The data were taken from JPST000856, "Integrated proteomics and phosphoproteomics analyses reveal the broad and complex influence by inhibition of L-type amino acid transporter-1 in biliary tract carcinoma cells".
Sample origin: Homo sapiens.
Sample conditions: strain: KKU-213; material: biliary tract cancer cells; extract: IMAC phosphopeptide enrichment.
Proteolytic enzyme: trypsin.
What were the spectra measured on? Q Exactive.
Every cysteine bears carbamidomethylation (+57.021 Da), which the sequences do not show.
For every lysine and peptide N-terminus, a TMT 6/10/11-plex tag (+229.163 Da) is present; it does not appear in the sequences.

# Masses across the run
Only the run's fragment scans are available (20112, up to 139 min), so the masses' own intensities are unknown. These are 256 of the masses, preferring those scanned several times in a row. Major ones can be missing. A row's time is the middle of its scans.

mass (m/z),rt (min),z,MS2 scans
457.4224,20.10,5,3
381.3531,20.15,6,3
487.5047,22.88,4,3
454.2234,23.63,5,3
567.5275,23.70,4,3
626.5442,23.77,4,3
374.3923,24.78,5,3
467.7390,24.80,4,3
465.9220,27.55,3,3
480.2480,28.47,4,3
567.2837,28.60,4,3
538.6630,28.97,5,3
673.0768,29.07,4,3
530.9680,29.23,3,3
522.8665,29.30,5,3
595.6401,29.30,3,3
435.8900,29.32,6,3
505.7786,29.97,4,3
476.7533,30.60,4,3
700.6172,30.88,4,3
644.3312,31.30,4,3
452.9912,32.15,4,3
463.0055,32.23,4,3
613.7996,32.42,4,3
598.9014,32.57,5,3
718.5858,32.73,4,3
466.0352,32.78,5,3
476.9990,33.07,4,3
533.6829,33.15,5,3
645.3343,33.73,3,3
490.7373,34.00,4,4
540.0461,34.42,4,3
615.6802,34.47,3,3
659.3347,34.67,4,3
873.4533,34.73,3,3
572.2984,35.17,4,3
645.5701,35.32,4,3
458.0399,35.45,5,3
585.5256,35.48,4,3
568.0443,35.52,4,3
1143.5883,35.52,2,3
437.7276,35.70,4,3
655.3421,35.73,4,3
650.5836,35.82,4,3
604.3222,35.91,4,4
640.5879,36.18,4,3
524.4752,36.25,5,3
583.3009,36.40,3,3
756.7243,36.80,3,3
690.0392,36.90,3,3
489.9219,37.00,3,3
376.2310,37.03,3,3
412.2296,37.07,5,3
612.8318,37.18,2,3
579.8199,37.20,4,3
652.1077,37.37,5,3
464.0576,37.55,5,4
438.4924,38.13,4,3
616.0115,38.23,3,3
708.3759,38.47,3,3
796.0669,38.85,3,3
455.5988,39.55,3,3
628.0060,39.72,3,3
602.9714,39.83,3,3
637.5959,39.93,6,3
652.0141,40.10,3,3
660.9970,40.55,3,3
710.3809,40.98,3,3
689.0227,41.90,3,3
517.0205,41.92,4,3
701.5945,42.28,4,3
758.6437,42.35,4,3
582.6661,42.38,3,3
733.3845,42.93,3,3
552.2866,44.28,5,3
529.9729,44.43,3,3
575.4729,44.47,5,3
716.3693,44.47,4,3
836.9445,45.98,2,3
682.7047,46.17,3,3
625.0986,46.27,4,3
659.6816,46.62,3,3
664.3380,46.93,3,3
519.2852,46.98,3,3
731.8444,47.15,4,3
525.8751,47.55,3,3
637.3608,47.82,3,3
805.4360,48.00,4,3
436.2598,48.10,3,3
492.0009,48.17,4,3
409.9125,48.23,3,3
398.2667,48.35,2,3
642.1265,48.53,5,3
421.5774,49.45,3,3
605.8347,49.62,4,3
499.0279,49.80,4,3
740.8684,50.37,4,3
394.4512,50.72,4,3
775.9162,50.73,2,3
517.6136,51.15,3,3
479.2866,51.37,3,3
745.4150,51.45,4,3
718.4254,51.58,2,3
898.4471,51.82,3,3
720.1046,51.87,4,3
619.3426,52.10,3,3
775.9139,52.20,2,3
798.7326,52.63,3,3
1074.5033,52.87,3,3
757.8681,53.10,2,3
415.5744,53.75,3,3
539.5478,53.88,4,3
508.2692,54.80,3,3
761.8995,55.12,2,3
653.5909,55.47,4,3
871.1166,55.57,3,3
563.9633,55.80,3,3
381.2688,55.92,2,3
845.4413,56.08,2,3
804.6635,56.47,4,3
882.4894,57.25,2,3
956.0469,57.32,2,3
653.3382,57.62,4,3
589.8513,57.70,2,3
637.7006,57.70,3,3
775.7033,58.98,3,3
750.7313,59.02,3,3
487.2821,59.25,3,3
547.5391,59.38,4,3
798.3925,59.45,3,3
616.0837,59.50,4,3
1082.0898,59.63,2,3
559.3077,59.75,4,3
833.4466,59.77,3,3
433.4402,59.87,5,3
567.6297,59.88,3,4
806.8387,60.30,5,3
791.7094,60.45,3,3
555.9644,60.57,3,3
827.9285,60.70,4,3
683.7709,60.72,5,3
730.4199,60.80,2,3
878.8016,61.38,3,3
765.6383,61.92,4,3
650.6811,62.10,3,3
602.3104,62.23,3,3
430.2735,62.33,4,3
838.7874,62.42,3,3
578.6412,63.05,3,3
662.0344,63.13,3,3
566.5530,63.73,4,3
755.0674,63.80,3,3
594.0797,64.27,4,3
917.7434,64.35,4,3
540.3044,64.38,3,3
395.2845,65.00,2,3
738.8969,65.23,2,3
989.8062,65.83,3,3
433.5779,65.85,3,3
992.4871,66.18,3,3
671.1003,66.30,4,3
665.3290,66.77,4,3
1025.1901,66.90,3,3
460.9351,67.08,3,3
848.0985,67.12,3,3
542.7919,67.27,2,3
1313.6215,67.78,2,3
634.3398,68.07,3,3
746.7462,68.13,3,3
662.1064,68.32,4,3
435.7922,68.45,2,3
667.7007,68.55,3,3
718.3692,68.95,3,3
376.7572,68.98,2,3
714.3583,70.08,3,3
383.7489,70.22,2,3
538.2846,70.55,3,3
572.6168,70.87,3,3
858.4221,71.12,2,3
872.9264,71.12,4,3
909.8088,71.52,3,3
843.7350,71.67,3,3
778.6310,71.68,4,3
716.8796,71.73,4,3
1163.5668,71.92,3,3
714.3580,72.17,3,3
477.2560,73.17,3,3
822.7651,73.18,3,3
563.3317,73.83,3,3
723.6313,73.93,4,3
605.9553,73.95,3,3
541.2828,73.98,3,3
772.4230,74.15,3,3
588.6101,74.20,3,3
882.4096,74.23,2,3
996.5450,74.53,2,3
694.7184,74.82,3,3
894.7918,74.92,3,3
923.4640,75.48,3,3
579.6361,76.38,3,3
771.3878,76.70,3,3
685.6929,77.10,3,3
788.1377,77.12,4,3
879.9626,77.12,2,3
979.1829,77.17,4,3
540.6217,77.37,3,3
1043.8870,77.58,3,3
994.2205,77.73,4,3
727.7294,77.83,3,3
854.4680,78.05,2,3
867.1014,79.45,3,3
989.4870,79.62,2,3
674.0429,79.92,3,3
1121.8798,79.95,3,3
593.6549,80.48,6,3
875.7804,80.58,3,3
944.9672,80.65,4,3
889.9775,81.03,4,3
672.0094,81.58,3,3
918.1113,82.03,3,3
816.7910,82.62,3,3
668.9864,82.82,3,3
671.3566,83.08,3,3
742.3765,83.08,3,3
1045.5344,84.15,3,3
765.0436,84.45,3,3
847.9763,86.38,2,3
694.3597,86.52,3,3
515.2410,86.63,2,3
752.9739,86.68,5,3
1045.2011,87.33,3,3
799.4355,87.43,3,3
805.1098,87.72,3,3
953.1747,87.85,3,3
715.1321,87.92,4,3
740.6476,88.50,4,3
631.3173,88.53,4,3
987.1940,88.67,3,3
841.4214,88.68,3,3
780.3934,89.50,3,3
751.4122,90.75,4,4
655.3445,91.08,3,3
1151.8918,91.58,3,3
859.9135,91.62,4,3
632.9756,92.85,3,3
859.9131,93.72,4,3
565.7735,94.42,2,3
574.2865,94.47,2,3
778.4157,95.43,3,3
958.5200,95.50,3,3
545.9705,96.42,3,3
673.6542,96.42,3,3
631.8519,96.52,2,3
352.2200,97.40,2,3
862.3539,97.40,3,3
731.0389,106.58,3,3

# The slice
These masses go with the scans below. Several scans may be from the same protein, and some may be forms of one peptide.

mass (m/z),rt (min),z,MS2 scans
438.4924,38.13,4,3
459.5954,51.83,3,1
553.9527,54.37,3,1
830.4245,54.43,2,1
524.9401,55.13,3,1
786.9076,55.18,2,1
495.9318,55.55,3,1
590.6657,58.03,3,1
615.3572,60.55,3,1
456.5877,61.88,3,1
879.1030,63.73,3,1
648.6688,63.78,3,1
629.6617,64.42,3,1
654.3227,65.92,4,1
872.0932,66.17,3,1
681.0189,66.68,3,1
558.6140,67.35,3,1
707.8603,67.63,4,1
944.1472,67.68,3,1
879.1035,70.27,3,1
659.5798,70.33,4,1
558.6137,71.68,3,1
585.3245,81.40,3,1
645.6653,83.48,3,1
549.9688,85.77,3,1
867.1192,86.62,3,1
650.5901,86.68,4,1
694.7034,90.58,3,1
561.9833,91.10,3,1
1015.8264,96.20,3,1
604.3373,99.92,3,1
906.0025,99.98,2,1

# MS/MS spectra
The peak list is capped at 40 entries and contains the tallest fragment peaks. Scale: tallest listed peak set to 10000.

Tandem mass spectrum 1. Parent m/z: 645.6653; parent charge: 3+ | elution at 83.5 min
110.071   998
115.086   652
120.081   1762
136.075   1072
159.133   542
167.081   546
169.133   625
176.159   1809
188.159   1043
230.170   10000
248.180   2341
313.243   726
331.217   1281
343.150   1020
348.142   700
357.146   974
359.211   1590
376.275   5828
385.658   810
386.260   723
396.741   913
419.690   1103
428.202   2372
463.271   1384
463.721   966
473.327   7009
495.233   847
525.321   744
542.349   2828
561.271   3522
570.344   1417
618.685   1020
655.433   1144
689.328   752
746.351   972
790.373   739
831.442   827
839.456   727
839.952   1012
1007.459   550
Peptide matches: no confident match

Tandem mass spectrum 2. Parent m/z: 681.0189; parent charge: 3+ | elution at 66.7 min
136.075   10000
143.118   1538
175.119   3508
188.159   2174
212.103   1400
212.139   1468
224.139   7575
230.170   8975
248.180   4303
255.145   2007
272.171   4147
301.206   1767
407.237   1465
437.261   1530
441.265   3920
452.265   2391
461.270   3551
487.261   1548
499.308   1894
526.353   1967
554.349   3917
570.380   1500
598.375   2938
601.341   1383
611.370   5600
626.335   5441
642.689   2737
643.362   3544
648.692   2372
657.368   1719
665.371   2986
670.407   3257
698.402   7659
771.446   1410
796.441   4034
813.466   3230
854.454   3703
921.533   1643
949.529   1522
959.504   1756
Peptide matches: {"PGGLGSSS(+79.97)LYGLGASRPR": "50%", "PGGLGSS(+79.97)SLYGLGASRPR": "45%"}
Positional isomers that this scan does not fully resolve.
Source protein: Keratin, type II cytoskeletal 7 (KRT7, P08729) (or a close relative)
Assignments, assuming the first: imm Y 136.075, y1 175.119, tag ion 230.170, y2-NH3 255.145, y2 272.171, y8++ 407.237, b3 441.265, a4 526.353, b4 554.349, b5 611.370, y6-NH3 626.335, y6 643.362, a6 670.407, b6 698.402, y8-NH3 796.441, y8 813.466, b8-H3PO4 854.454, y9-NH3 959.504

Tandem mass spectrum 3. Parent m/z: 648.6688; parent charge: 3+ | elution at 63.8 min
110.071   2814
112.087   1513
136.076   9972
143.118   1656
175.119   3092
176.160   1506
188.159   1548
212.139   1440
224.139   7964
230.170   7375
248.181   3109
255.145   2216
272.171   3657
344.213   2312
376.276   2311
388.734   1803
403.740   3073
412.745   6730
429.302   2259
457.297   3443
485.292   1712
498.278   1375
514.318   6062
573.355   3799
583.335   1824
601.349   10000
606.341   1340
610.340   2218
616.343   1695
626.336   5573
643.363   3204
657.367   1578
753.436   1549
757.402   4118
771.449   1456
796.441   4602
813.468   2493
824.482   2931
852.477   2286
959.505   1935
Peptide matches: {"GGLGSSS(+79.97)LYGLGASRPR": "65%", "GGLGSS(+79.97)SLYGLGASRPR": "30%"}
Positional isomers that this scan does not fully resolve.
Source protein: Keratin, type II cytoskeletal 7 (KRT7, P08729) (or a close relative)
Assignments, assuming the first: imm R-NH3 112.087, imm Y 136.076, y1 175.119, tag ion 230.170, y2-NH3 255.145, y2 272.171, b2 344.213, a3 429.302, b3 457.297, y4-NH3 498.278, b4 514.318, a5 573.355, b5-H2O 583.335, b5 601.349, y6-NH3 626.336, y6 643.363, b7-H3PO4 757.402, y8-NH3 796.441, y8 813.468, y9-NH3 959.505

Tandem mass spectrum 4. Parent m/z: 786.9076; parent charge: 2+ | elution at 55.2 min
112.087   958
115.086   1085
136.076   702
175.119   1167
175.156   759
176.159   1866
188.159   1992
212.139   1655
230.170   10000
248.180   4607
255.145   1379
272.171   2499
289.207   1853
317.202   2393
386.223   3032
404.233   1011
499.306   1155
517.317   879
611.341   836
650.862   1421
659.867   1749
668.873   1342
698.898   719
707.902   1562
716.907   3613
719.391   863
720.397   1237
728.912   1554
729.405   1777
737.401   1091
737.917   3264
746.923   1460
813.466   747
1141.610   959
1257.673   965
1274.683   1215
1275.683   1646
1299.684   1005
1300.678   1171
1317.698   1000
Peptide matches: {"SSLYGLGAS(+79.97)RPR": "98%"}
Source protein: Keratin, type II cytoskeletal 7 (KRT7, P08729) (or a close relative)
Assignments: imm R-NH3 112.087, imm Y 136.076, y1 175.119, tag ion 230.170, y2-NH3 255.145, y2 272.171, a1 289.207, b1 317.202, b2-H2O 386.223, b2 404.233, b3-H2O 499.306, b3 517.317, b11-H3PO4++ 650.862, b5-H2O 719.391, b5 737.401, parent-H3PO4++ 737.917

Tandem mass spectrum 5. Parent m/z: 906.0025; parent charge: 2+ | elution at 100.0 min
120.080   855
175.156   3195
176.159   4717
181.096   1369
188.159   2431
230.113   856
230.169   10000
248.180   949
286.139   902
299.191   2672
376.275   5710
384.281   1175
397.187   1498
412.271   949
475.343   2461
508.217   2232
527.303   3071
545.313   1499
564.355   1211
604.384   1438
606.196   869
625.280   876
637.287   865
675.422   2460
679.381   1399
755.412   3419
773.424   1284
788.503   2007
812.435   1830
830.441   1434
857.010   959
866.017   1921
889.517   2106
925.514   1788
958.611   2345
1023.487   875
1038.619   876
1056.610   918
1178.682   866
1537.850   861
Peptide matches: {"S(+79.97)LDLDGIIAEVK": "99%"}
Source protein: Keratin, type II cytoskeletal 7 (KRT7, P08729) (or a close relative)
Assignments: tag ion 230.169, int LDG 286.139, y1 376.275, b2-H3PO4 412.271, y2 475.343, b3-H3PO4 527.303, y3 604.384, b3 625.280, y4 675.422, b5-H3PO4 755.412, y5 788.503, b6-H3PO4 812.435, parent-H3PO4++ 857.010, b7-H3PO4 925.514, y7 958.611, b7 1023.487, y8-NH3 1056.610

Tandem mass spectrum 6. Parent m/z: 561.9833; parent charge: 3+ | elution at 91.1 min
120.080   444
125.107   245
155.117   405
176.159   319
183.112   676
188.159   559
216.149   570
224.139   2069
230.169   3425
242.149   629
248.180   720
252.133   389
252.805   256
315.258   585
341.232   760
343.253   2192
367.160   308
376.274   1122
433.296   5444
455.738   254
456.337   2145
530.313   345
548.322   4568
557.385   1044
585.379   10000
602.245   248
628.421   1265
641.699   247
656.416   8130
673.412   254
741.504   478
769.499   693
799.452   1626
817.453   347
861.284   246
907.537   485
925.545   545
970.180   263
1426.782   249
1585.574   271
Peptide matches: {"LLEAIS(+79.97)SLDGK": "65%", "LLEAISS(+79.97)LDGK": "35%"}
Positional isomers that this scan does not fully resolve.
Source protein: U3 small nucleolar RNA-associated protein 14 homolog A (UTP14A, Q9BVJ6)
Assignments, assuming the first: tag ion 230.169, a1 315.258, b1 343.253, y1 376.274, y2 433.296, b2 456.337, y3-H2O 530.313, y3 548.322, a3 557.385, b3 585.379, a4 628.421, b4 656.416, a5 741.504, b5 769.499, y6-H3PO4 817.453, b7-H3PO4 925.545

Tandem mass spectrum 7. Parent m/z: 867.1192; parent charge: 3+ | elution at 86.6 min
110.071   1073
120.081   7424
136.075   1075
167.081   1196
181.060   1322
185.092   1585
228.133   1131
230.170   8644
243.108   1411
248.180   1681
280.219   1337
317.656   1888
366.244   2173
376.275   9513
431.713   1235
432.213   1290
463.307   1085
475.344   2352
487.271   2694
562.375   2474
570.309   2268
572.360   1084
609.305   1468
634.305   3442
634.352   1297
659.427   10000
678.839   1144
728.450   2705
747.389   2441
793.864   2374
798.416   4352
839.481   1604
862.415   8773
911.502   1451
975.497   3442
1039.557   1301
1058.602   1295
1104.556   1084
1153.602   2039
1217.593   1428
Peptide matches: {"EQM(+15.99)IDLQNLLTTQS(+79.97)PSVK": "95%"}
Source protein: U3 small nucleolar RNA-associated protein 14 homolog A (UTP14A, Q9BVJ6)
Assignments: int PS-H2O 167.081, int PS 185.092, int NL 228.133, tag ion 230.170, int QN 243.108, y1 376.275, y2 475.344, b2 487.271, y3 562.375, b3-CH4SO 570.309, b3 634.305, y4 659.427, y5-H3PO4 728.450, b4 747.389, b5-CH4SO 798.416, b5 862.415, b6-CH4SO 911.502, b6 975.497, b7-CH4SO 1039.557, y8-H3PO4 1058.602, b8-CH4SO 1153.602, b8 1217.593

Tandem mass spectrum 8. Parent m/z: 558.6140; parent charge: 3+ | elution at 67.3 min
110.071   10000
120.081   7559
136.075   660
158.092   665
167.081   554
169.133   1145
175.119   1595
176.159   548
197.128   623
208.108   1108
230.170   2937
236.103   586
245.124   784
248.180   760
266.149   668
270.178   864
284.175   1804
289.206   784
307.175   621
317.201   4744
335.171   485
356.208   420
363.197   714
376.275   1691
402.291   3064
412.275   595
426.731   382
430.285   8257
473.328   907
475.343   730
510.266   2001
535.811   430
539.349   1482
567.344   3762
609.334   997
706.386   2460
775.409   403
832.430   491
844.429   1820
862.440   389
Peptide matches: {"SIHFSS(+79.97)PVFTSR": "90%", "SIHFS(+79.97)SPVFTSR": "10%"}
Positional isomers that this scan does not fully resolve.
Source protein: Keratin, type II cytoskeletal 7 (KRT7, P08729) (or a close relative)
Assignments, assuming the first: imm H 110.071, imm F 120.081, y1-NH3 158.092, int PV-CO 169.133, y1 175.119, int PV 197.128, tag ion 230.170, y2-NH3 245.124, b3++ 284.175, a1 289.206, b1 317.201, y3 363.197, a2 402.291, b2-H2O 412.275, b2 430.285, y4 510.266, a3 539.349, b3 567.344, y5 609.334, y6 706.386, y7-H3PO4 775.409, y8-H3PO4 862.440

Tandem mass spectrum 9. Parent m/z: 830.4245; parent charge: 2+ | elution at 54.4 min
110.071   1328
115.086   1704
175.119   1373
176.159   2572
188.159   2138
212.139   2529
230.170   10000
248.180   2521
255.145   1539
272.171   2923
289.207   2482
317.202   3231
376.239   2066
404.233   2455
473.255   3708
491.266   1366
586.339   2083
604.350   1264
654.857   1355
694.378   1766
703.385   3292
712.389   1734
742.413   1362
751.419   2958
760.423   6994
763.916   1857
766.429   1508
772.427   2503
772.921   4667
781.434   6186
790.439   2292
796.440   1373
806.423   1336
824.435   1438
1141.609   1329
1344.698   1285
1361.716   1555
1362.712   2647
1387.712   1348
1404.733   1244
Against scan 4, this peptide measures about 87.03 Da heavier. Shared peaks include that scan's b1, b2, y1 and y2. Moved by the same mass: that scan's b3 to 604.350 (b4 here), b5 to 824.435 (b6 here).
Peptide matches: {"SSSLYGLGAS(+79.97)RPR": "98%"}
Source protein: Keratin, type II cytoskeletal 7 (KRT7, P08729) (or a close relative)
Assignments: y1 175.119, tag ion 230.170, y2-NH3 255.145, y2 272.171, a1 289.207, b1 317.202, a2 376.239, b2 404.233, b3-H2O 473.255, b3 491.266, b4-H2O 586.339, b4 604.350, b12-H3PO4++ 694.378, parent-H3PO4++ 781.434, a6 796.440, b6-H2O 806.423, b6 824.435

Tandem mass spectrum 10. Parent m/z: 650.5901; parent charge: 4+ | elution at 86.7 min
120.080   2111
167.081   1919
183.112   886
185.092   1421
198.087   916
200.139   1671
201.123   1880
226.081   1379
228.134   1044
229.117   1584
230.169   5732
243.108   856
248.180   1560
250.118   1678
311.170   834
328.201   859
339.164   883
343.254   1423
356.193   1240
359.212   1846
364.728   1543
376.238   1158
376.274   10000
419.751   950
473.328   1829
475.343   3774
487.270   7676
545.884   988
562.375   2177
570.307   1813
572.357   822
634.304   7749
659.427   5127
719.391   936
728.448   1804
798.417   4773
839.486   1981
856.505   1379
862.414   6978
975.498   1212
The same neutral mass as scan 7, at another charge and at about the same time. The peaks in common include scan 7's b2, b3, b5, b6, y1, y2, y3 and y4.
Peptide matches: {"EQM(+15.99)IDLQNLLTTQS(+79.97)PSVK": "99%"}
Source protein: U3 small nucleolar RNA-associated protein 14 homolog A (UTP14A, Q9BVJ6)
Assignments: int PS-H2O 167.081, int PS 185.092, int NL-CO 200.139, int ID-CO 201.123, int NL 228.134, int ID 229.117, tag ion 230.169, int QN 243.108, int LQN 356.193, b1 359.212, y5-H3PO4++ 364.728, y1 376.274, y2 475.343, b2 487.270, y3 562.375, b3-CH4SO 570.307, b3 634.304, y4 659.427, y5-H3PO4 728.448, b5-CH4SO 798.417, y6-H3PO4 856.505, b5 862.414, b6 975.498

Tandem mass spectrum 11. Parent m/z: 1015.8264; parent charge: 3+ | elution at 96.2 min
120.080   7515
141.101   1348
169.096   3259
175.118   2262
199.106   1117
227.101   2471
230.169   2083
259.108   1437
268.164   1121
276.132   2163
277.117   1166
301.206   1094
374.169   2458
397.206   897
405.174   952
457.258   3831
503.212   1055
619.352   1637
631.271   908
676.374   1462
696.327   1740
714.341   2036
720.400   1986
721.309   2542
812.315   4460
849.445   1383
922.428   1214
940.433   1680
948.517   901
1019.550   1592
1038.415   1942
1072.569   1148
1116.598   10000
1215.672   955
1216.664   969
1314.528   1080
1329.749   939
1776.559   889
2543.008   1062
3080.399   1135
Peptide matches: {"ASS(+79.97)PCPEFEQFQIVPAVETPYLAR": "80%", "AS(+79.97)SPCPEFEQFQIVPAVETPYLAR": "15%"}
Positional isomers that this scan does not fully resolve.
Source protein: Kinesin-like protein KIF1B (KIF1B, O60333)
Assignments, assuming the first: imm F 120.080, int PA-CO 141.101, int PA 169.096, y1 175.118, int TP 199.106, int PE 227.101, tag ion 230.169, int EF-H2O 259.108, int VPA 268.164, int QF 276.132, int EF 277.117, b1 301.206, int PEF 374.169, int PAVE 397.206, int FEQ 405.174, b3-H3PO4 457.258, int PEFE 503.212, y5 619.352, int PEFEQ 631.271, b5-H3PO4 714.341, y6 720.400, b5 812.315, y7 849.445, b7-H3PO4 940.433, y8 948.517, y9 1019.550, b7 1038.415, y10 1116.598, y11 1215.672, b9 1314.528

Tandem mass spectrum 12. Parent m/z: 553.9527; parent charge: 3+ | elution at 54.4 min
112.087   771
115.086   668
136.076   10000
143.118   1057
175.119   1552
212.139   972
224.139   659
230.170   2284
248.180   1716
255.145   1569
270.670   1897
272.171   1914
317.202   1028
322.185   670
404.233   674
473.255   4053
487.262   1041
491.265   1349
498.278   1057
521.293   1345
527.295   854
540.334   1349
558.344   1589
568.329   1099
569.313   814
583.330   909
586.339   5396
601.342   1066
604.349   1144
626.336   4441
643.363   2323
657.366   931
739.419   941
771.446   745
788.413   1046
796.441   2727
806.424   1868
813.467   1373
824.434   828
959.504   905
Same neutral mass as scan 9, in a different charge state and at about the same time. A modification may sit on another residue here, which would move the fragments between the two sites. Recurring here: scan 9's b1, b2, y1 and y2.
Peptide matches: {"SSS(+79.97)LYGLGASRPR": "70%", "SSSLY(+79.97)GLGASRPR": "25%"}
Positional isomers that this scan does not fully resolve.
Source protein: Keratin, type II cytoskeletal 7 (KRT7, P08729) (or a close relative)
Assignments, assuming the first: imm R-NH3 112.087, imm Y 136.076, y1 175.119, tag ion 230.170, y2-NH3 255.145, y2 272.171, b1 317.202, y6++ 322.185, b2 404.233, b3-H3PO4 473.255, y4-NH3 498.278, parent-H3PO4+++ 521.293, y5-H2O 568.329, y5-NH3 569.313, y5 586.339, y6-NH3 626.336, y6 643.363, y7-NH3 739.419, y8-NH3 796.441, b6-H3PO4 806.424, y8 813.467, y9-NH3 959.504

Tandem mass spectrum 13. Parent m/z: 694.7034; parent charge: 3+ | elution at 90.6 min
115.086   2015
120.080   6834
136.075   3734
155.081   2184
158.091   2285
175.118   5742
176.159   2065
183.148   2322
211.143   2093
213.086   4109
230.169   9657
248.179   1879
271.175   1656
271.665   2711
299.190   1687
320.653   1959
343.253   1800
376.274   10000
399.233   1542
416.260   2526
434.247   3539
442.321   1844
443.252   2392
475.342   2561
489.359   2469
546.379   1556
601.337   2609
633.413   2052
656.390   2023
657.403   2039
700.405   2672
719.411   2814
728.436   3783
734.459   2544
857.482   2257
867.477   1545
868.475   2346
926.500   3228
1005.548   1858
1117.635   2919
Peptide matches: {"S(+79.97)SRLPDIFEAQIAGLR": "60%", "SS(+79.97)RLPDIFEAQIAGLR": "30%"}
Positional isomers that this scan does not fully resolve.
Source protein: Keratin, type II cytoskeletal 7 (KRT7, P08729) (or a close relative)
Assignments, assuming the first: imm F 120.080, y1-NH3 158.091, y1 175.118, tag ion 230.169, y2-NH3 271.175, b3-H3PO4++ 271.665, b3++ 320.653, y4-NH3 399.233, y4 416.260, b6-H3PO4++ 434.247, y6 657.403, y7 728.436, y8 857.482, y10 1117.635

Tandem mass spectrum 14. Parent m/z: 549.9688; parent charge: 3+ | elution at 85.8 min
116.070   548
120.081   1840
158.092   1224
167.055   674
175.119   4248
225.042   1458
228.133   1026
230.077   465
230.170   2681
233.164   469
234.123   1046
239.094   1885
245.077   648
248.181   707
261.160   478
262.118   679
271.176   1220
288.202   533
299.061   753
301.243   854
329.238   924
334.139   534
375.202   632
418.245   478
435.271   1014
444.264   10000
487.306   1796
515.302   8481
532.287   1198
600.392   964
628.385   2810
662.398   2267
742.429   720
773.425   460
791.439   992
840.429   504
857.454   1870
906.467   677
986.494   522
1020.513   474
Peptide matches: {"VDALNDEINFLR": "99%"}
Source protein: Keratin, type II cytoskeletal 7 (KRT7, P08729) (or a close relative)
Assignments: imm F 120.081, y1-NH3 158.092, y1 175.119, int LN 228.133, int ND 230.077, tag ion 230.170, int FL-CO 233.164, int NF-CO 234.123, int DE 245.077, int FL 261.160, int NF 262.118, y2-NH3 271.176, y2 288.202, a1 301.243, b1 329.238, int INF 375.202, y3-NH3 418.245, y3 435.271, b2 444.264, a3 487.306, b3 515.302, y4-NH3 532.287, a4 600.392, b4 628.385, y5 662.398, b5 742.429, y6-H2O 773.425, y6 791.439, b6-NH3 840.429, b6 857.454, y7 906.467, b7 986.494, y8 1020.513

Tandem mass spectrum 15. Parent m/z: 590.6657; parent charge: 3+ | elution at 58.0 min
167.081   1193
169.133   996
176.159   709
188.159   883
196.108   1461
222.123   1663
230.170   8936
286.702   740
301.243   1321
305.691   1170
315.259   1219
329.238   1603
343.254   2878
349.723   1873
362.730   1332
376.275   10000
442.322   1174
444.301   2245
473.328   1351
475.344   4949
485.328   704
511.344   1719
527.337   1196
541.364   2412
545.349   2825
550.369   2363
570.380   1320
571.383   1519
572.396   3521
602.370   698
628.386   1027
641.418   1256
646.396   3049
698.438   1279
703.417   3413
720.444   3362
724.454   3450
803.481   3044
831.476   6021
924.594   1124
Peptide matches: {"LTTTGQVTS(+79.97)PVK": "90%", "LTTTGQVT(+79.97)SPVK": "10%"}
Positional isomers that this scan does not fully resolve.
Source protein: DNA ligase 3 (LIG3, P49916)
Assignments, assuming the first: tag ion 230.170, y3++ 286.702, a1 315.259, b1 343.254, y1 376.275, b2 444.301, y2 475.344, b3-H2O 527.337, b3 545.349, y3 572.396, b4-H2O 628.386, y4-H3PO4 641.418, b4 646.396, b5 703.417, a6 803.481, b6 831.476

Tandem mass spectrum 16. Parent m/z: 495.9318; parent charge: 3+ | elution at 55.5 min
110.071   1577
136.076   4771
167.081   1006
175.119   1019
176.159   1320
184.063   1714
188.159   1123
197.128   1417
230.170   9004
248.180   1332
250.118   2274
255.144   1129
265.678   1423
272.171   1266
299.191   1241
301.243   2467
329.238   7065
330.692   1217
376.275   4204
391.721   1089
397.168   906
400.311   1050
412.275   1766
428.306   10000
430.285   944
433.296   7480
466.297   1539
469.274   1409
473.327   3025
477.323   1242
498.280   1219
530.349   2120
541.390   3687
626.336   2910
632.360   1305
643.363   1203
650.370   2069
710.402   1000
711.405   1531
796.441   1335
Peptide matches: {"S(+79.97)LYGLGASRPR": "98%"}
Source protein: Keratin, type II cytoskeletal 7 (KRT7, P08729) (or a close relative)
Assignments: imm Y 136.076, y1 175.119, tag ion 230.170, y2-NH3 255.144, y2 272.171, b1 397.168, b2-H3PO4 412.275, y4-NH3 498.280, y6-NH3 626.336, b4-H3PO4 632.360, y6 643.363, y8-NH3 796.441

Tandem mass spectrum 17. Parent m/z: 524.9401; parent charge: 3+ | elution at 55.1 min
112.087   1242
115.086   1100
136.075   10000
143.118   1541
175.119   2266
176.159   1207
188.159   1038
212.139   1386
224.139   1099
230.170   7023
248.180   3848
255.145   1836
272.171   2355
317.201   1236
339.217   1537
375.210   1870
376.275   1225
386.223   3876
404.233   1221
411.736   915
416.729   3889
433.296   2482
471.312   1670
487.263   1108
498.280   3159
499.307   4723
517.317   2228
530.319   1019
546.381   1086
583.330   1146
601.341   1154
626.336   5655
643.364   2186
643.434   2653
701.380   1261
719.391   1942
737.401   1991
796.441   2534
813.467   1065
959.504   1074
Same neutral mass as scan 4, in a different charge state and at about the same time. A modification may sit on another residue here, which would move the fragments between the two sites. The peaks in common include scan 4's b1, y1 and y2.
Peptide matches: {"SS(+79.97)LYGLGASRPR": "90%"}
Source protein: Keratin, type II cytoskeletal 7 (KRT7, P08729) (or a close relative)
Assignments: imm R-NH3 112.087, imm Y 136.075, y1 175.119, tag ion 230.170, y2-NH3 255.145, y2 272.171, b1 317.201, b2-H3PO4 386.223, y4-NH3 498.280, b3-H3PO4 499.307, y6-NH3 626.336, y6 643.364, b5-H3PO4 719.391, y8-NH3 796.441, y8 813.467, y9-NH3 959.504

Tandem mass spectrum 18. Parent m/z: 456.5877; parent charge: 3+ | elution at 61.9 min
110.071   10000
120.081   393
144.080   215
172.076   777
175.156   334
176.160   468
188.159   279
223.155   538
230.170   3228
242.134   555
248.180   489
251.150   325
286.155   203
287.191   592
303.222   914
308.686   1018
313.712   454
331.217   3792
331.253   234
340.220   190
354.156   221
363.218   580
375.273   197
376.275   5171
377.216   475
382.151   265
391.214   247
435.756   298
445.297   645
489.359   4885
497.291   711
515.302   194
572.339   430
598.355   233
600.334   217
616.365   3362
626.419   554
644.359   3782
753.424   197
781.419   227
Peptide matches: {"TPS(+79.97)FHIK": "95%"}
Source protein: Oligophrenin-1 (OPHN1, O60890)
Assignments: imm H 110.071, imm F 120.081, int HI-CO 223.155, tag ion 230.170, int HI 251.150, a1 303.222, y3++ 313.712, b1 331.217, y1 376.275, b5-H3PO4++ 391.214, y2 489.359, b3-H3PO4 497.291, y3 626.419, b4-H3PO4 644.359, b5-H3PO4 781.419

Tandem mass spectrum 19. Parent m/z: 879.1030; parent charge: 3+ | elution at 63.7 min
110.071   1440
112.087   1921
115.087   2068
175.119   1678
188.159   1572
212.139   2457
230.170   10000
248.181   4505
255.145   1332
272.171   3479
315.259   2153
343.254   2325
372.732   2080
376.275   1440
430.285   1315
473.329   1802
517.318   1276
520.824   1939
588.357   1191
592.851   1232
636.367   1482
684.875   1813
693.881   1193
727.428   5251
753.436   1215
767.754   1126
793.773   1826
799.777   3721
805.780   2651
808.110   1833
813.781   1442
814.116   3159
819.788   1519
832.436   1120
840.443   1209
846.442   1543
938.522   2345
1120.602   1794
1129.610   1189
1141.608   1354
Peptide matches: {"LSSARPGGLGSSSLY(+79.97)GLGAS(+79.97)RPR": "20%", "LSSARPGGLGSSS(+79.97)LYGLGAS(+79.97)RPR": "20%", "LSSARPGGLGSS(+79.97)SLYGLGAS(+79.97)RPR": "10%", "LSSARPGGLGS(+79.97)SSLYGLGAS(+79.97)RPR": "10%"}
Positional isomers that this scan does not fully resolve.
Source protein: Keratin, type II cytoskeletal 7 (KRT7, P08729) (or a close relative), if the peptide is right
Assignments, assuming the first: imm R-NH3 112.087, y1 175.119, tag ion 230.170, y2-NH3 255.145, y2 272.171, a1 315.259, b1 343.254, b5++ 372.732, b2 430.285, b3 517.318, b4 588.357, b13-H2O++ 684.875, b13++ 693.881, b5-NH3 727.428, parent-H3PO4+++ 846.442, b8-NH3 938.522

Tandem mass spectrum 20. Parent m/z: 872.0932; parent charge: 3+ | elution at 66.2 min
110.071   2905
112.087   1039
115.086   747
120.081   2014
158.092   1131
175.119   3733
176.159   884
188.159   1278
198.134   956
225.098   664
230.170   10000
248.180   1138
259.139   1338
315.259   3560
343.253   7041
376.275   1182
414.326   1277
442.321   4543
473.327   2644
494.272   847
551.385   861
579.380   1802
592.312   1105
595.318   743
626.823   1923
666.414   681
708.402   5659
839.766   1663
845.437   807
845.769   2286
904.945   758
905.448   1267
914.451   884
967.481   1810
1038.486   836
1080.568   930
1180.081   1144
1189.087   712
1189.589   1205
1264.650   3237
Peptide matches: {"LVHSGSGCRS(+79.97)PSLGSDLTFATR": "98%"}
Source protein: Beta-2-syntrophin (SNTB2, Q13425)
Assignments: imm H 110.071, imm R-NH3 112.087, imm F 120.081, y1-NH3 158.092, y1 175.119, int HS 225.098, tag ion 230.170, y2-NH3 259.139, a1 315.259, b1 343.253, a2 414.326, b2 442.321, y4 494.272, a3 551.385, b3 579.380, b9++ 592.312, y5 595.318, b10-H3PO4++ 626.823, b4 666.414, y6 708.402, b16-H3PO4++ 904.945, b16-H3PO4++ isotope 905.448, y9 967.481, y10 1080.568, y12 1264.650

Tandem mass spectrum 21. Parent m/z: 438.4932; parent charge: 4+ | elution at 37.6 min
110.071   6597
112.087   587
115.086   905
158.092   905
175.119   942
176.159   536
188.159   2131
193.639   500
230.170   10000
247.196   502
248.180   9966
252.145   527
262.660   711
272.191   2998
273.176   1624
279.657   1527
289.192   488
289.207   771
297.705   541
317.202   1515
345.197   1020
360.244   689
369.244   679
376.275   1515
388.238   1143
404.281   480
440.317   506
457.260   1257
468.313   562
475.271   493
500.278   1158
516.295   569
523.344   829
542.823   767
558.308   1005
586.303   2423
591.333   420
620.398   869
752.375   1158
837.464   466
Peptide matches: {"RVHT(+79.97)GDRPFK": "99%"}
Source protein: Zinc finger protein 668 (ZNF668, Q96K58)
Assignments: imm H 110.071, imm R-NH3 112.087, b1++ 193.639, tag ion 230.170, y1 376.275, b2-NH3 468.313, y7-H3PO4++ 516.295, y2 523.344, y3 620.398

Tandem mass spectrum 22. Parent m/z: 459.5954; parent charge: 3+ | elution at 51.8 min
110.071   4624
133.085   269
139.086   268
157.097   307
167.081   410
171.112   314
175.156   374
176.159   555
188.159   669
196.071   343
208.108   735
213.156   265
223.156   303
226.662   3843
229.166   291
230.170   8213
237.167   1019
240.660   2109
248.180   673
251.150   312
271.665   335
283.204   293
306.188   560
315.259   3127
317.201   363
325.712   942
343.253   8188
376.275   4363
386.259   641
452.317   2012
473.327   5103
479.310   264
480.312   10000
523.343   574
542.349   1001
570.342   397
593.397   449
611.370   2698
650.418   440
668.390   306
Peptide matches: {"IHLGSS(+79.97)PK": "85%", "IHLGS(+79.97)SPK": "15%"}
Positional isomers that this scan does not fully resolve.
Source protein: Kinetochore-associated protein DSN1 homolog (DSN1, Q9H410)
Assignments, assuming the first: imm H 110.071, int LG 171.112, int HL-CO 223.156, tag ion 230.170, y2++ 237.167, b2++ 240.660, int HL 251.150, a1 315.259, b4++ 325.712, b1 343.253, y1 376.275, a2 452.317, y2 473.327, b2 480.312, y3-H3PO4 542.349, b3 593.397, b4 650.418

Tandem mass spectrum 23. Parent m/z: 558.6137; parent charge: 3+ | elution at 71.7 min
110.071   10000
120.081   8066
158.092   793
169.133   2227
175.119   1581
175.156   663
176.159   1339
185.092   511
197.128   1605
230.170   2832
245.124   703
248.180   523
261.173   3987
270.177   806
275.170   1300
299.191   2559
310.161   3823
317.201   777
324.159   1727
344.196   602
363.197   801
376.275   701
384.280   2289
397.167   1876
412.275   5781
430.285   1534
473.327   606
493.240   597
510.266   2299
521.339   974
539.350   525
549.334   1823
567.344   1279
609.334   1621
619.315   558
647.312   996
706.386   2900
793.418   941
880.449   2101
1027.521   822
The same precursor as scan 8, but 4 min later. A modification may sit on another residue here, which would move the fragments between the two sites. Recurring here: scan 8's y1, y3, y4, y5 and y6.
Peptide matches: {"S(+79.97)IHFSSPVFTSR": "99%"}
Source protein: Keratin, type II cytoskeletal 7 (KRT7, P08729) (or a close relative)
Assignments: imm H 110.071, imm F 120.081, y1-NH3 158.092, int PV-CO 169.133, y1 175.119, int SP 185.092, int PV 197.128, tag ion 230.170, y2-NH3 245.124, b3-H3PO4++ 275.170, b3++ 324.159, int PVF 344.196, y3 363.197, b1 397.167, b2-H3PO4 412.275, y4-NH3 493.240, y4 510.266, b3-H3PO4 549.334, y5 609.334, a3 619.315, b3 647.312, y6 706.386, y7 793.418, y8 880.449, y9 1027.521

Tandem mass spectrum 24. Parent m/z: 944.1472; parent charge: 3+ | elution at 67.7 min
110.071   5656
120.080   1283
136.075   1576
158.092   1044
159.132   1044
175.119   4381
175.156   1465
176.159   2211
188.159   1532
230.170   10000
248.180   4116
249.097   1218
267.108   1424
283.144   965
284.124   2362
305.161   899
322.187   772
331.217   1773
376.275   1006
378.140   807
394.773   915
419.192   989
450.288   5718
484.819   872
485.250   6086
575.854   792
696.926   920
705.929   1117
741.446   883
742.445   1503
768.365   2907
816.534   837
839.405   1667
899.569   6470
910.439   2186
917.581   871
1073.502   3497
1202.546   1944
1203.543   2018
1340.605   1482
Peptide matches: {"TQKT(+79.97)PPGLQHEYAAPADYFR via the M+2 peak": "99%"}
Source protein: Nucleoporin p58/p45 (NUP58, Q9BVL2)
Assignments: imm H 110.071, imm F 120.080, imm Y 136.075, y1-NH3 158.092, y1 175.119, tag ion 230.170, int HE-H2O 249.097, int HE 267.108, int PAD 284.124, y2-NH3 305.161, y2 322.187, b1 331.217, b4-H3PO4++ 450.288, y3 485.250, b7-H3PO4++ 575.854, y6 768.365, b3 816.534, y7 839.405, b4-H3PO4 899.569, y8 910.439, y9 1073.502, y10 1202.546, y10 isotope 1203.543

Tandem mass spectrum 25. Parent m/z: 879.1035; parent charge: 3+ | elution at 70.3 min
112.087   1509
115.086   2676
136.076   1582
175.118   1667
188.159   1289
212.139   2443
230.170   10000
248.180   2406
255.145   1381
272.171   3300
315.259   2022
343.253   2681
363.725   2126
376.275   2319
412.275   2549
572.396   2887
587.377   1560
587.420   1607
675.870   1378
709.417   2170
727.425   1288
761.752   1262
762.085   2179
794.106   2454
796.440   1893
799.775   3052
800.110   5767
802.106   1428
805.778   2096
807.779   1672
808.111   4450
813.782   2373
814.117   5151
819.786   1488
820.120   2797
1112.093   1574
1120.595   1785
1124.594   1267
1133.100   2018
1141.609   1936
Peptide matches: {"LS(+79.97)SARPGGLGSSS(+79.97)LYGLGASRPR": "15%", "LS(+79.97)SARPGGLGSS(+79.97)SLYGLGASRPR": "10%", "LS(+79.97)SARPGGLGS(+79.97)SSLYGLGASRPR": "10%"}
Positional isomers that this scan does not fully resolve.
Source protein: Keratin, type II cytoskeletal 7 (KRT7, P08729) (or a close relative), if the peptide is right
Assignments, assuming the first: imm R-NH3 112.087, imm Y 136.076, y1 175.118, tag ion 230.170, y2-NH3 255.145, y2 272.171, a1 315.259, b1 343.253, b5-H3PO4++ 363.725, b2-H3PO4 412.275, y8-NH3 796.440

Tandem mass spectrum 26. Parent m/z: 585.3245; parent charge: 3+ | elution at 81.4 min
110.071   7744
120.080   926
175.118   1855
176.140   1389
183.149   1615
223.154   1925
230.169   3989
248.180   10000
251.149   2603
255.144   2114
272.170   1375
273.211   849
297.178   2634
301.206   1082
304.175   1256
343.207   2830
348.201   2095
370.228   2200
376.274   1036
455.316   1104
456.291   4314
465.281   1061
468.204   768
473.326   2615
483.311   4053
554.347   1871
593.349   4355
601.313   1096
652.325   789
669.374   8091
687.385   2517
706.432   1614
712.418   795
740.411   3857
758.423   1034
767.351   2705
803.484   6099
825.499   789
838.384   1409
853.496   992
Peptide matches: {"AS(+79.97)LADALPLHIAPR": "99%"}
Source protein: E3 ubiquitin-protein ligase ZNRF1 (ZNRF1, Q8ND25)
Assignments: imm H 110.071, y1 175.118, int LH-CO 223.154, tag ion 230.169, int LH 251.149, y2-NH3 255.144, y2 272.170, a1 273.211, y5++ 297.178, b1 301.206, y3 343.207, int PLH 348.201, b2-H3PO4 370.228, y4 456.291, b2 468.204, b3-H3PO4 483.311, b4-H3PO4 554.347, y5 593.349, b4 652.325, b5-H3PO4 669.374, y6 706.432, b6-H3PO4 740.411, b5 767.351, y7 803.484, b6 838.384, b7-H3PO4 853.496

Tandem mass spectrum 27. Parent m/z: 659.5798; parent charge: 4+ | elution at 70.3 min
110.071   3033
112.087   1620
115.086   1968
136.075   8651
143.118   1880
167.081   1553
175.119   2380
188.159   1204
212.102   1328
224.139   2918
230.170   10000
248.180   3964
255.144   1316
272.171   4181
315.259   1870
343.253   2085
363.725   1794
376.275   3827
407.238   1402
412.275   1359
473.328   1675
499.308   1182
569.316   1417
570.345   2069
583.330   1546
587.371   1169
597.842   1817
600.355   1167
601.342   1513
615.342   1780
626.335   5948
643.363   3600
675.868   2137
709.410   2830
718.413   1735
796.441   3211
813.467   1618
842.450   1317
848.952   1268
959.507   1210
Peptide matches: {"LS(+79.97)SARPGGLGSS(+79.97)SLYGLGASRPR": "25%", "LS(+79.97)SARPGGLGSSS(+79.97)LYGLGASRPR": "25%", "LS(+79.97)SARPGGLGS(+79.97)SSLYGLGASRPR": "10%", "LSS(+79.97)ARPGGLGSS(+79.97)SLYGLGASRPR": "10%"}
Positional isomers that this scan does not fully resolve.
Source protein: Keratin, type II cytoskeletal 7 (KRT7, P08729) (or a close relative), if the peptide is right
Assignments, assuming the first: imm R-NH3 112.087, imm Y 136.075, y1 175.119, int PGG 212.102, tag ion 230.170, y2-NH3 255.144, y2 272.171, a1 315.259, b1 343.253, b5-H3PO4++ 363.725, y8++ 407.238, b2-H3PO4 412.275, b3-H3PO4 499.308, y5-NH3 569.316, b4-H3PO4 570.345, b11-H3PO4++ 597.842, y6-NH3 626.335, y6 643.363, y8-NH3 796.441, y8 813.467, y9-NH3 959.507

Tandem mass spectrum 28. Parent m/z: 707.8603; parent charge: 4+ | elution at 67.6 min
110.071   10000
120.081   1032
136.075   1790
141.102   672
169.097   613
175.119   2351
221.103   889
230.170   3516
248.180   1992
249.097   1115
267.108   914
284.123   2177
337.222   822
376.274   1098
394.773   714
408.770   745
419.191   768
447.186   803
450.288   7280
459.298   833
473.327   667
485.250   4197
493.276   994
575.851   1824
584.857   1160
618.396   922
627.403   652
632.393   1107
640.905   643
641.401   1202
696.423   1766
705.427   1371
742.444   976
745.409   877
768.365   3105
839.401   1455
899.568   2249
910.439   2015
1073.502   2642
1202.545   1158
Peptide matches: {"TQKT(+79.97)PPGLQHEYAAPADYFR": "95%"}
Source protein: Nucleoporin p58/p45 (NUP58, Q9BVL2)
Assignments: imm H 110.071, imm F 120.081, imm Y 136.075, int AP-CO 141.102, int AP 169.097, y1 175.119, tag ion 230.170, int HE-H2O 249.097, int HE 267.108, int PAD 284.123, b3++ 408.770, int PADY 447.186, b4-H3PO4++ 450.288, y3 485.250, int PPGLQ 493.276, b7-H3PO4++ 575.851, b8-H3PO4++ 632.393, b9-H3PO4++ 696.423, b9++ 745.409, y6 768.365, y7 839.401, b4-H3PO4 899.568, y8 910.439, y9 1073.502, y10 1202.545

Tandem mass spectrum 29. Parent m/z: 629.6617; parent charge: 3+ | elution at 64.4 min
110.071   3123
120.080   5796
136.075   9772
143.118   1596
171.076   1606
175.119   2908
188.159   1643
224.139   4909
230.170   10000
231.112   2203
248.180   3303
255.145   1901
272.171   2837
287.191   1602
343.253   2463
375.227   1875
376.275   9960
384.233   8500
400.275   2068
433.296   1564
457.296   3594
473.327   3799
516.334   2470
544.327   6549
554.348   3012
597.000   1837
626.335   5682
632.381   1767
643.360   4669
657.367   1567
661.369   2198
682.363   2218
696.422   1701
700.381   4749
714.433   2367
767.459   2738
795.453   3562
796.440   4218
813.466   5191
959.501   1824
Against scan 9, this peptide measures about 227.13 Da heavier. The peaks in common include that scan's y1 and y2. Shifted by that mass: scan 9's b1 to 544.327 (b4 here).
Peptide matches: {"GLGSSS(+79.97)LYGLGASRPR": "50%", "GLGSS(+79.97)SLYGLGASRPR": "45%"}
Positional isomers that this scan does not fully resolve.
Source protein: Keratin, type II cytoskeletal 7 (KRT7, P08729) (or a close relative)
Assignments, assuming the first: imm Y 136.075, y1 175.119, tag ion 230.170, y2-NH3 255.145, y2 272.171, b1 287.191, b2 400.275, b3 457.296, a4 516.334, b4 544.327, parent-H3PO4+++ 597.000, y6-NH3 626.335, y6 643.360, b6-H3PO4 700.381, y8-H2O 795.453, y8-NH3 796.440, y8 813.466, y9-NH3 959.501

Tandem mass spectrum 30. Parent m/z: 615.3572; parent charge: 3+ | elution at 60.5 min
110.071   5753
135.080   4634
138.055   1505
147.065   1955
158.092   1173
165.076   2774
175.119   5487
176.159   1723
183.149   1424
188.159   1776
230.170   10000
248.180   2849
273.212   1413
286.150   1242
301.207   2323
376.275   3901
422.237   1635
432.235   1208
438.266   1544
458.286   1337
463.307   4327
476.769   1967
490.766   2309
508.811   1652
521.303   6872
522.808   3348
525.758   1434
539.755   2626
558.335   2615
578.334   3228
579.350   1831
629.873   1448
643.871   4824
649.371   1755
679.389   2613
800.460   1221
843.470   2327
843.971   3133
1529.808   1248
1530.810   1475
Peptide matches: {"AKQEELEAALQR": "99%"}
Source protein: Keratin, type II cytoskeletal 7 (KRT7, P08729) (or a close relative)
Assignments: y1-NH3 158.092, y1 175.119, tag ion 230.170, a1 273.212, y2-NH3 286.150, b1 301.207, b4++ 458.286, b5++ 522.808, y5 558.335, b6++ 579.350, b7++ 643.871, b8++ 679.389, y7 800.460

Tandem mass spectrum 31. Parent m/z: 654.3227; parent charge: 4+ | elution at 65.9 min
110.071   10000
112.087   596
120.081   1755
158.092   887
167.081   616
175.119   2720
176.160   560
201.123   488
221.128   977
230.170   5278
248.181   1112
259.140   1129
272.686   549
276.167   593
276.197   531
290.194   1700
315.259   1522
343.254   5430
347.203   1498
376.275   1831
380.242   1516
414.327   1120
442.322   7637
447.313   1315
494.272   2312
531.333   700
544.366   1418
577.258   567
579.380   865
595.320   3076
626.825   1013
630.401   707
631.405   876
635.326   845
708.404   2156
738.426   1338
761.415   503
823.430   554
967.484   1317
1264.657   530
Same neutral mass as scan 20, in a different charge state and at about the same time. The peaks in common include that scan's b2, b3, y1, y4, y5, y6, y9 and y12.
Peptide matches: {"LVHSGSGCRS(+79.97)PSLGSDLTFATR": "50%", "LVHS(+79.97)GSGCRSPSLGSDLTFATR": "35%", "LVHSGS(+79.97)GCRSPSLGSDLTFATR": "10%"}
Positional isomers that this scan does not fully resolve.
Source protein: Beta-2-syntrophin (SNTB2, Q13425)
Assignments, assuming the first: imm H 110.071, imm R-NH3 112.087, imm F 120.081, y1-NH3 158.092, y1 175.119, int SL 201.123, tag ion 230.170, y2-NH3 259.140, y2 276.167, b3++ 290.194, a1 315.259, b1 343.254, y3 347.203, a2 414.327, b2 442.322, y4 494.272, b3 579.380, y5 595.320, b10-H3PO4++ 626.825, y6 708.404, y7 823.430, y9 967.484, y12 1264.657

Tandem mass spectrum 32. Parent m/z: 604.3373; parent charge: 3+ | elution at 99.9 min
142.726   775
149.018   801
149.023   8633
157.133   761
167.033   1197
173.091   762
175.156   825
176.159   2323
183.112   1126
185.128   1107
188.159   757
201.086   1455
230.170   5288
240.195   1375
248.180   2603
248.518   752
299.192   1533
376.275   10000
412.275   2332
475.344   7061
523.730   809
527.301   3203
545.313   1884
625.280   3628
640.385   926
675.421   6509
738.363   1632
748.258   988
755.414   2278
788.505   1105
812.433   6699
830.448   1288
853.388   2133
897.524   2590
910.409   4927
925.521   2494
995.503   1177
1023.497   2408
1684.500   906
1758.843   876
Same neutral mass as scan 5, in a different charge state and at about the same time. The peaks in common include that scan's b3, b7, y1, y2, y4 and y5.
Peptide matches: {"S(+79.97)LDLDGIIAEVK": "99%"}
Source protein: Keratin, type II cytoskeletal 7 (KRT7, P08729) (or a close relative)
Assignments: int IA-CO 157.133, int AE-CO 173.091, int IA 185.128, int AE 201.086, tag ion 230.170, y1 376.275, b2-H3PO4 412.275, y2 475.344, b3-H3PO4 527.301, b3 625.280, b4-H3PO4 640.385, y4 675.421, b4 738.363, b5-H3PO4 755.414, y5 788.505, b6-H3PO4 812.433, b5 853.388, b6 910.409, b7-H3PO4 925.521, a7 995.503, b7 1023.497

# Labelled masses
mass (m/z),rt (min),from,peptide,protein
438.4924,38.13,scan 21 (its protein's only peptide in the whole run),RVHT(+79.97)GDRPFK,ZNF668 (rests on one peptide)
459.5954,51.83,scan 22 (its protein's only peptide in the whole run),IHLGSS(+79.97)PK (site uncertain),DSN1 (rests on one peptide)
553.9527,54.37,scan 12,SSS(+79.97)LYGLGASRPR (site uncertain),KRT7 (or a close relative)
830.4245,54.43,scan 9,SSSLYGLGAS(+79.97)RPR,KRT7 (or a close relative)
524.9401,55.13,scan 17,SS(+79.97)LYGLGASRPR,KRT7 (or a close relative)
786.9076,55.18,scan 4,SSLYGLGAS(+79.97)RPR,KRT7 (or a close relative)
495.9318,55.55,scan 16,S(+79.97)LYGLGASRPR,KRT7 (or a close relative)
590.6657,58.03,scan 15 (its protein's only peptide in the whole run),LTTTGQVTS(+79.97)PVK (site uncertain),LIG3 (rests on one peptide)
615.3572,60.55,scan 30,AKQEELEAALQR,KRT7 (or a close relative)
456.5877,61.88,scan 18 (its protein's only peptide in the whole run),TPS(+79.97)FHIK,OPHN1 (rests on one peptide)
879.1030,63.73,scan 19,LSSARPGGLGSSSLY(+79.97)GLGAS(+79.97)RPR (only a guess),"KRT7 (or a close relative), if the peptide is right"
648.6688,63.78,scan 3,GGLGSSS(+79.97)LYGLGASRPR (site uncertain),KRT7 (or a close relative)
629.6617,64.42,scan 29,GLGSSS(+79.97)LYGLGASRPR (site uncertain),KRT7 (or a close relative)
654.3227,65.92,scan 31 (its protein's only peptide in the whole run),LVHSGSGCRS(+79.97)PSLGSDLTFATR (site uncertain),SNTB2 (rests on one peptide)
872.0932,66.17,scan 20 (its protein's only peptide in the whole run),LVHSGSGCRS(+79.97)PSLGSDLTFATR,SNTB2 (rests on one peptide)
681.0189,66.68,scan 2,PGGLGSSS(+79.97)LYGLGASRPR (site uncertain),KRT7 (or a close relative)
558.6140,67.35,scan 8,SIHFSS(+79.97)PVFTSR (site uncertain),KRT7 (or a close relative)
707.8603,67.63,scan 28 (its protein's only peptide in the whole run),TQKT(+79.97)PPGLQHEYAAPADYFR,NUP58 (rests on one peptide)
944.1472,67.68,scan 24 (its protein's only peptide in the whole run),TQKT(+79.97)PPGLQHEYAAPADYFR via the M+2 peak,NUP58 (rests on one peptide)
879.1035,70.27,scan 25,LS(+79.97)SARPGGLGSSS(+79.97)LYGLGASRPR (only a guess),"KRT7 (or a close relative), if the peptide is right"
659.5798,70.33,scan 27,LS(+79.97)SARPGGLGSS(+79.97)SLYGLGASRPR (only a guess),"KRT7 (or a close relative), if the peptide is right"
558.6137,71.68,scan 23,S(+79.97)IHFSSPVFTSR,KRT7 (or a close relative)
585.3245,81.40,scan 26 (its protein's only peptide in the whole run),AS(+79.97)LADALPLHIAPR,ZNRF1 (rests on one peptide)
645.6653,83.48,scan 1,unknown,-
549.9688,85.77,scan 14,VDALNDEINFLR,KRT7 (or a close relative)
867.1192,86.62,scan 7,EQM(+15.99)IDLQNLLTTQS(+79.97)PSVK,UTP14A
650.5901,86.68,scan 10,EQM(+15.99)IDLQNLLTTQS(+79.97)PSVK,UTP14A
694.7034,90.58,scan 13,S(+79.97)SRLPDIFEAQIAGLR (site uncertain),KRT7 (or a close relative)
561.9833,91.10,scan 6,LLEAIS(+79.97)SLDGK (site uncertain),UTP14A
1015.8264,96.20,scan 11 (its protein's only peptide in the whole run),ASS(+79.97)PCPEFEQFQIVPAVETPYLAR (site uncertain),KIF1B (rests on one peptide)
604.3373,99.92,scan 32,S(+79.97)LDLDGIIAEVK,KRT7 (or a close relative)
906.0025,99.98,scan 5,S(+79.97)LDLDGIIAEVK,KRT7 (or a close relative)

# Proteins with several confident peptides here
- Scans 2, 3, 4, 5, 8, 9, 12, 13, 14, 16, 17, 23, 29, 30 and 32: 11 peptides of Keratin, type II cytoskeletal 7 (KRT7, P08729). These scans cover residues 2-13, 31-48, 134-149, 215-226, 254-265 and 352-363 of its 469 residues. Scans 19, 25 and 27 may belong here too.
- Scans 6, 7 and 10: 2 peptides of U3 small nucleolar RNA-associated protein 14 homolog A (UTP14A, Q9BVJ6). These scans cover residues 46-56 and 556-573 of its 771 residues.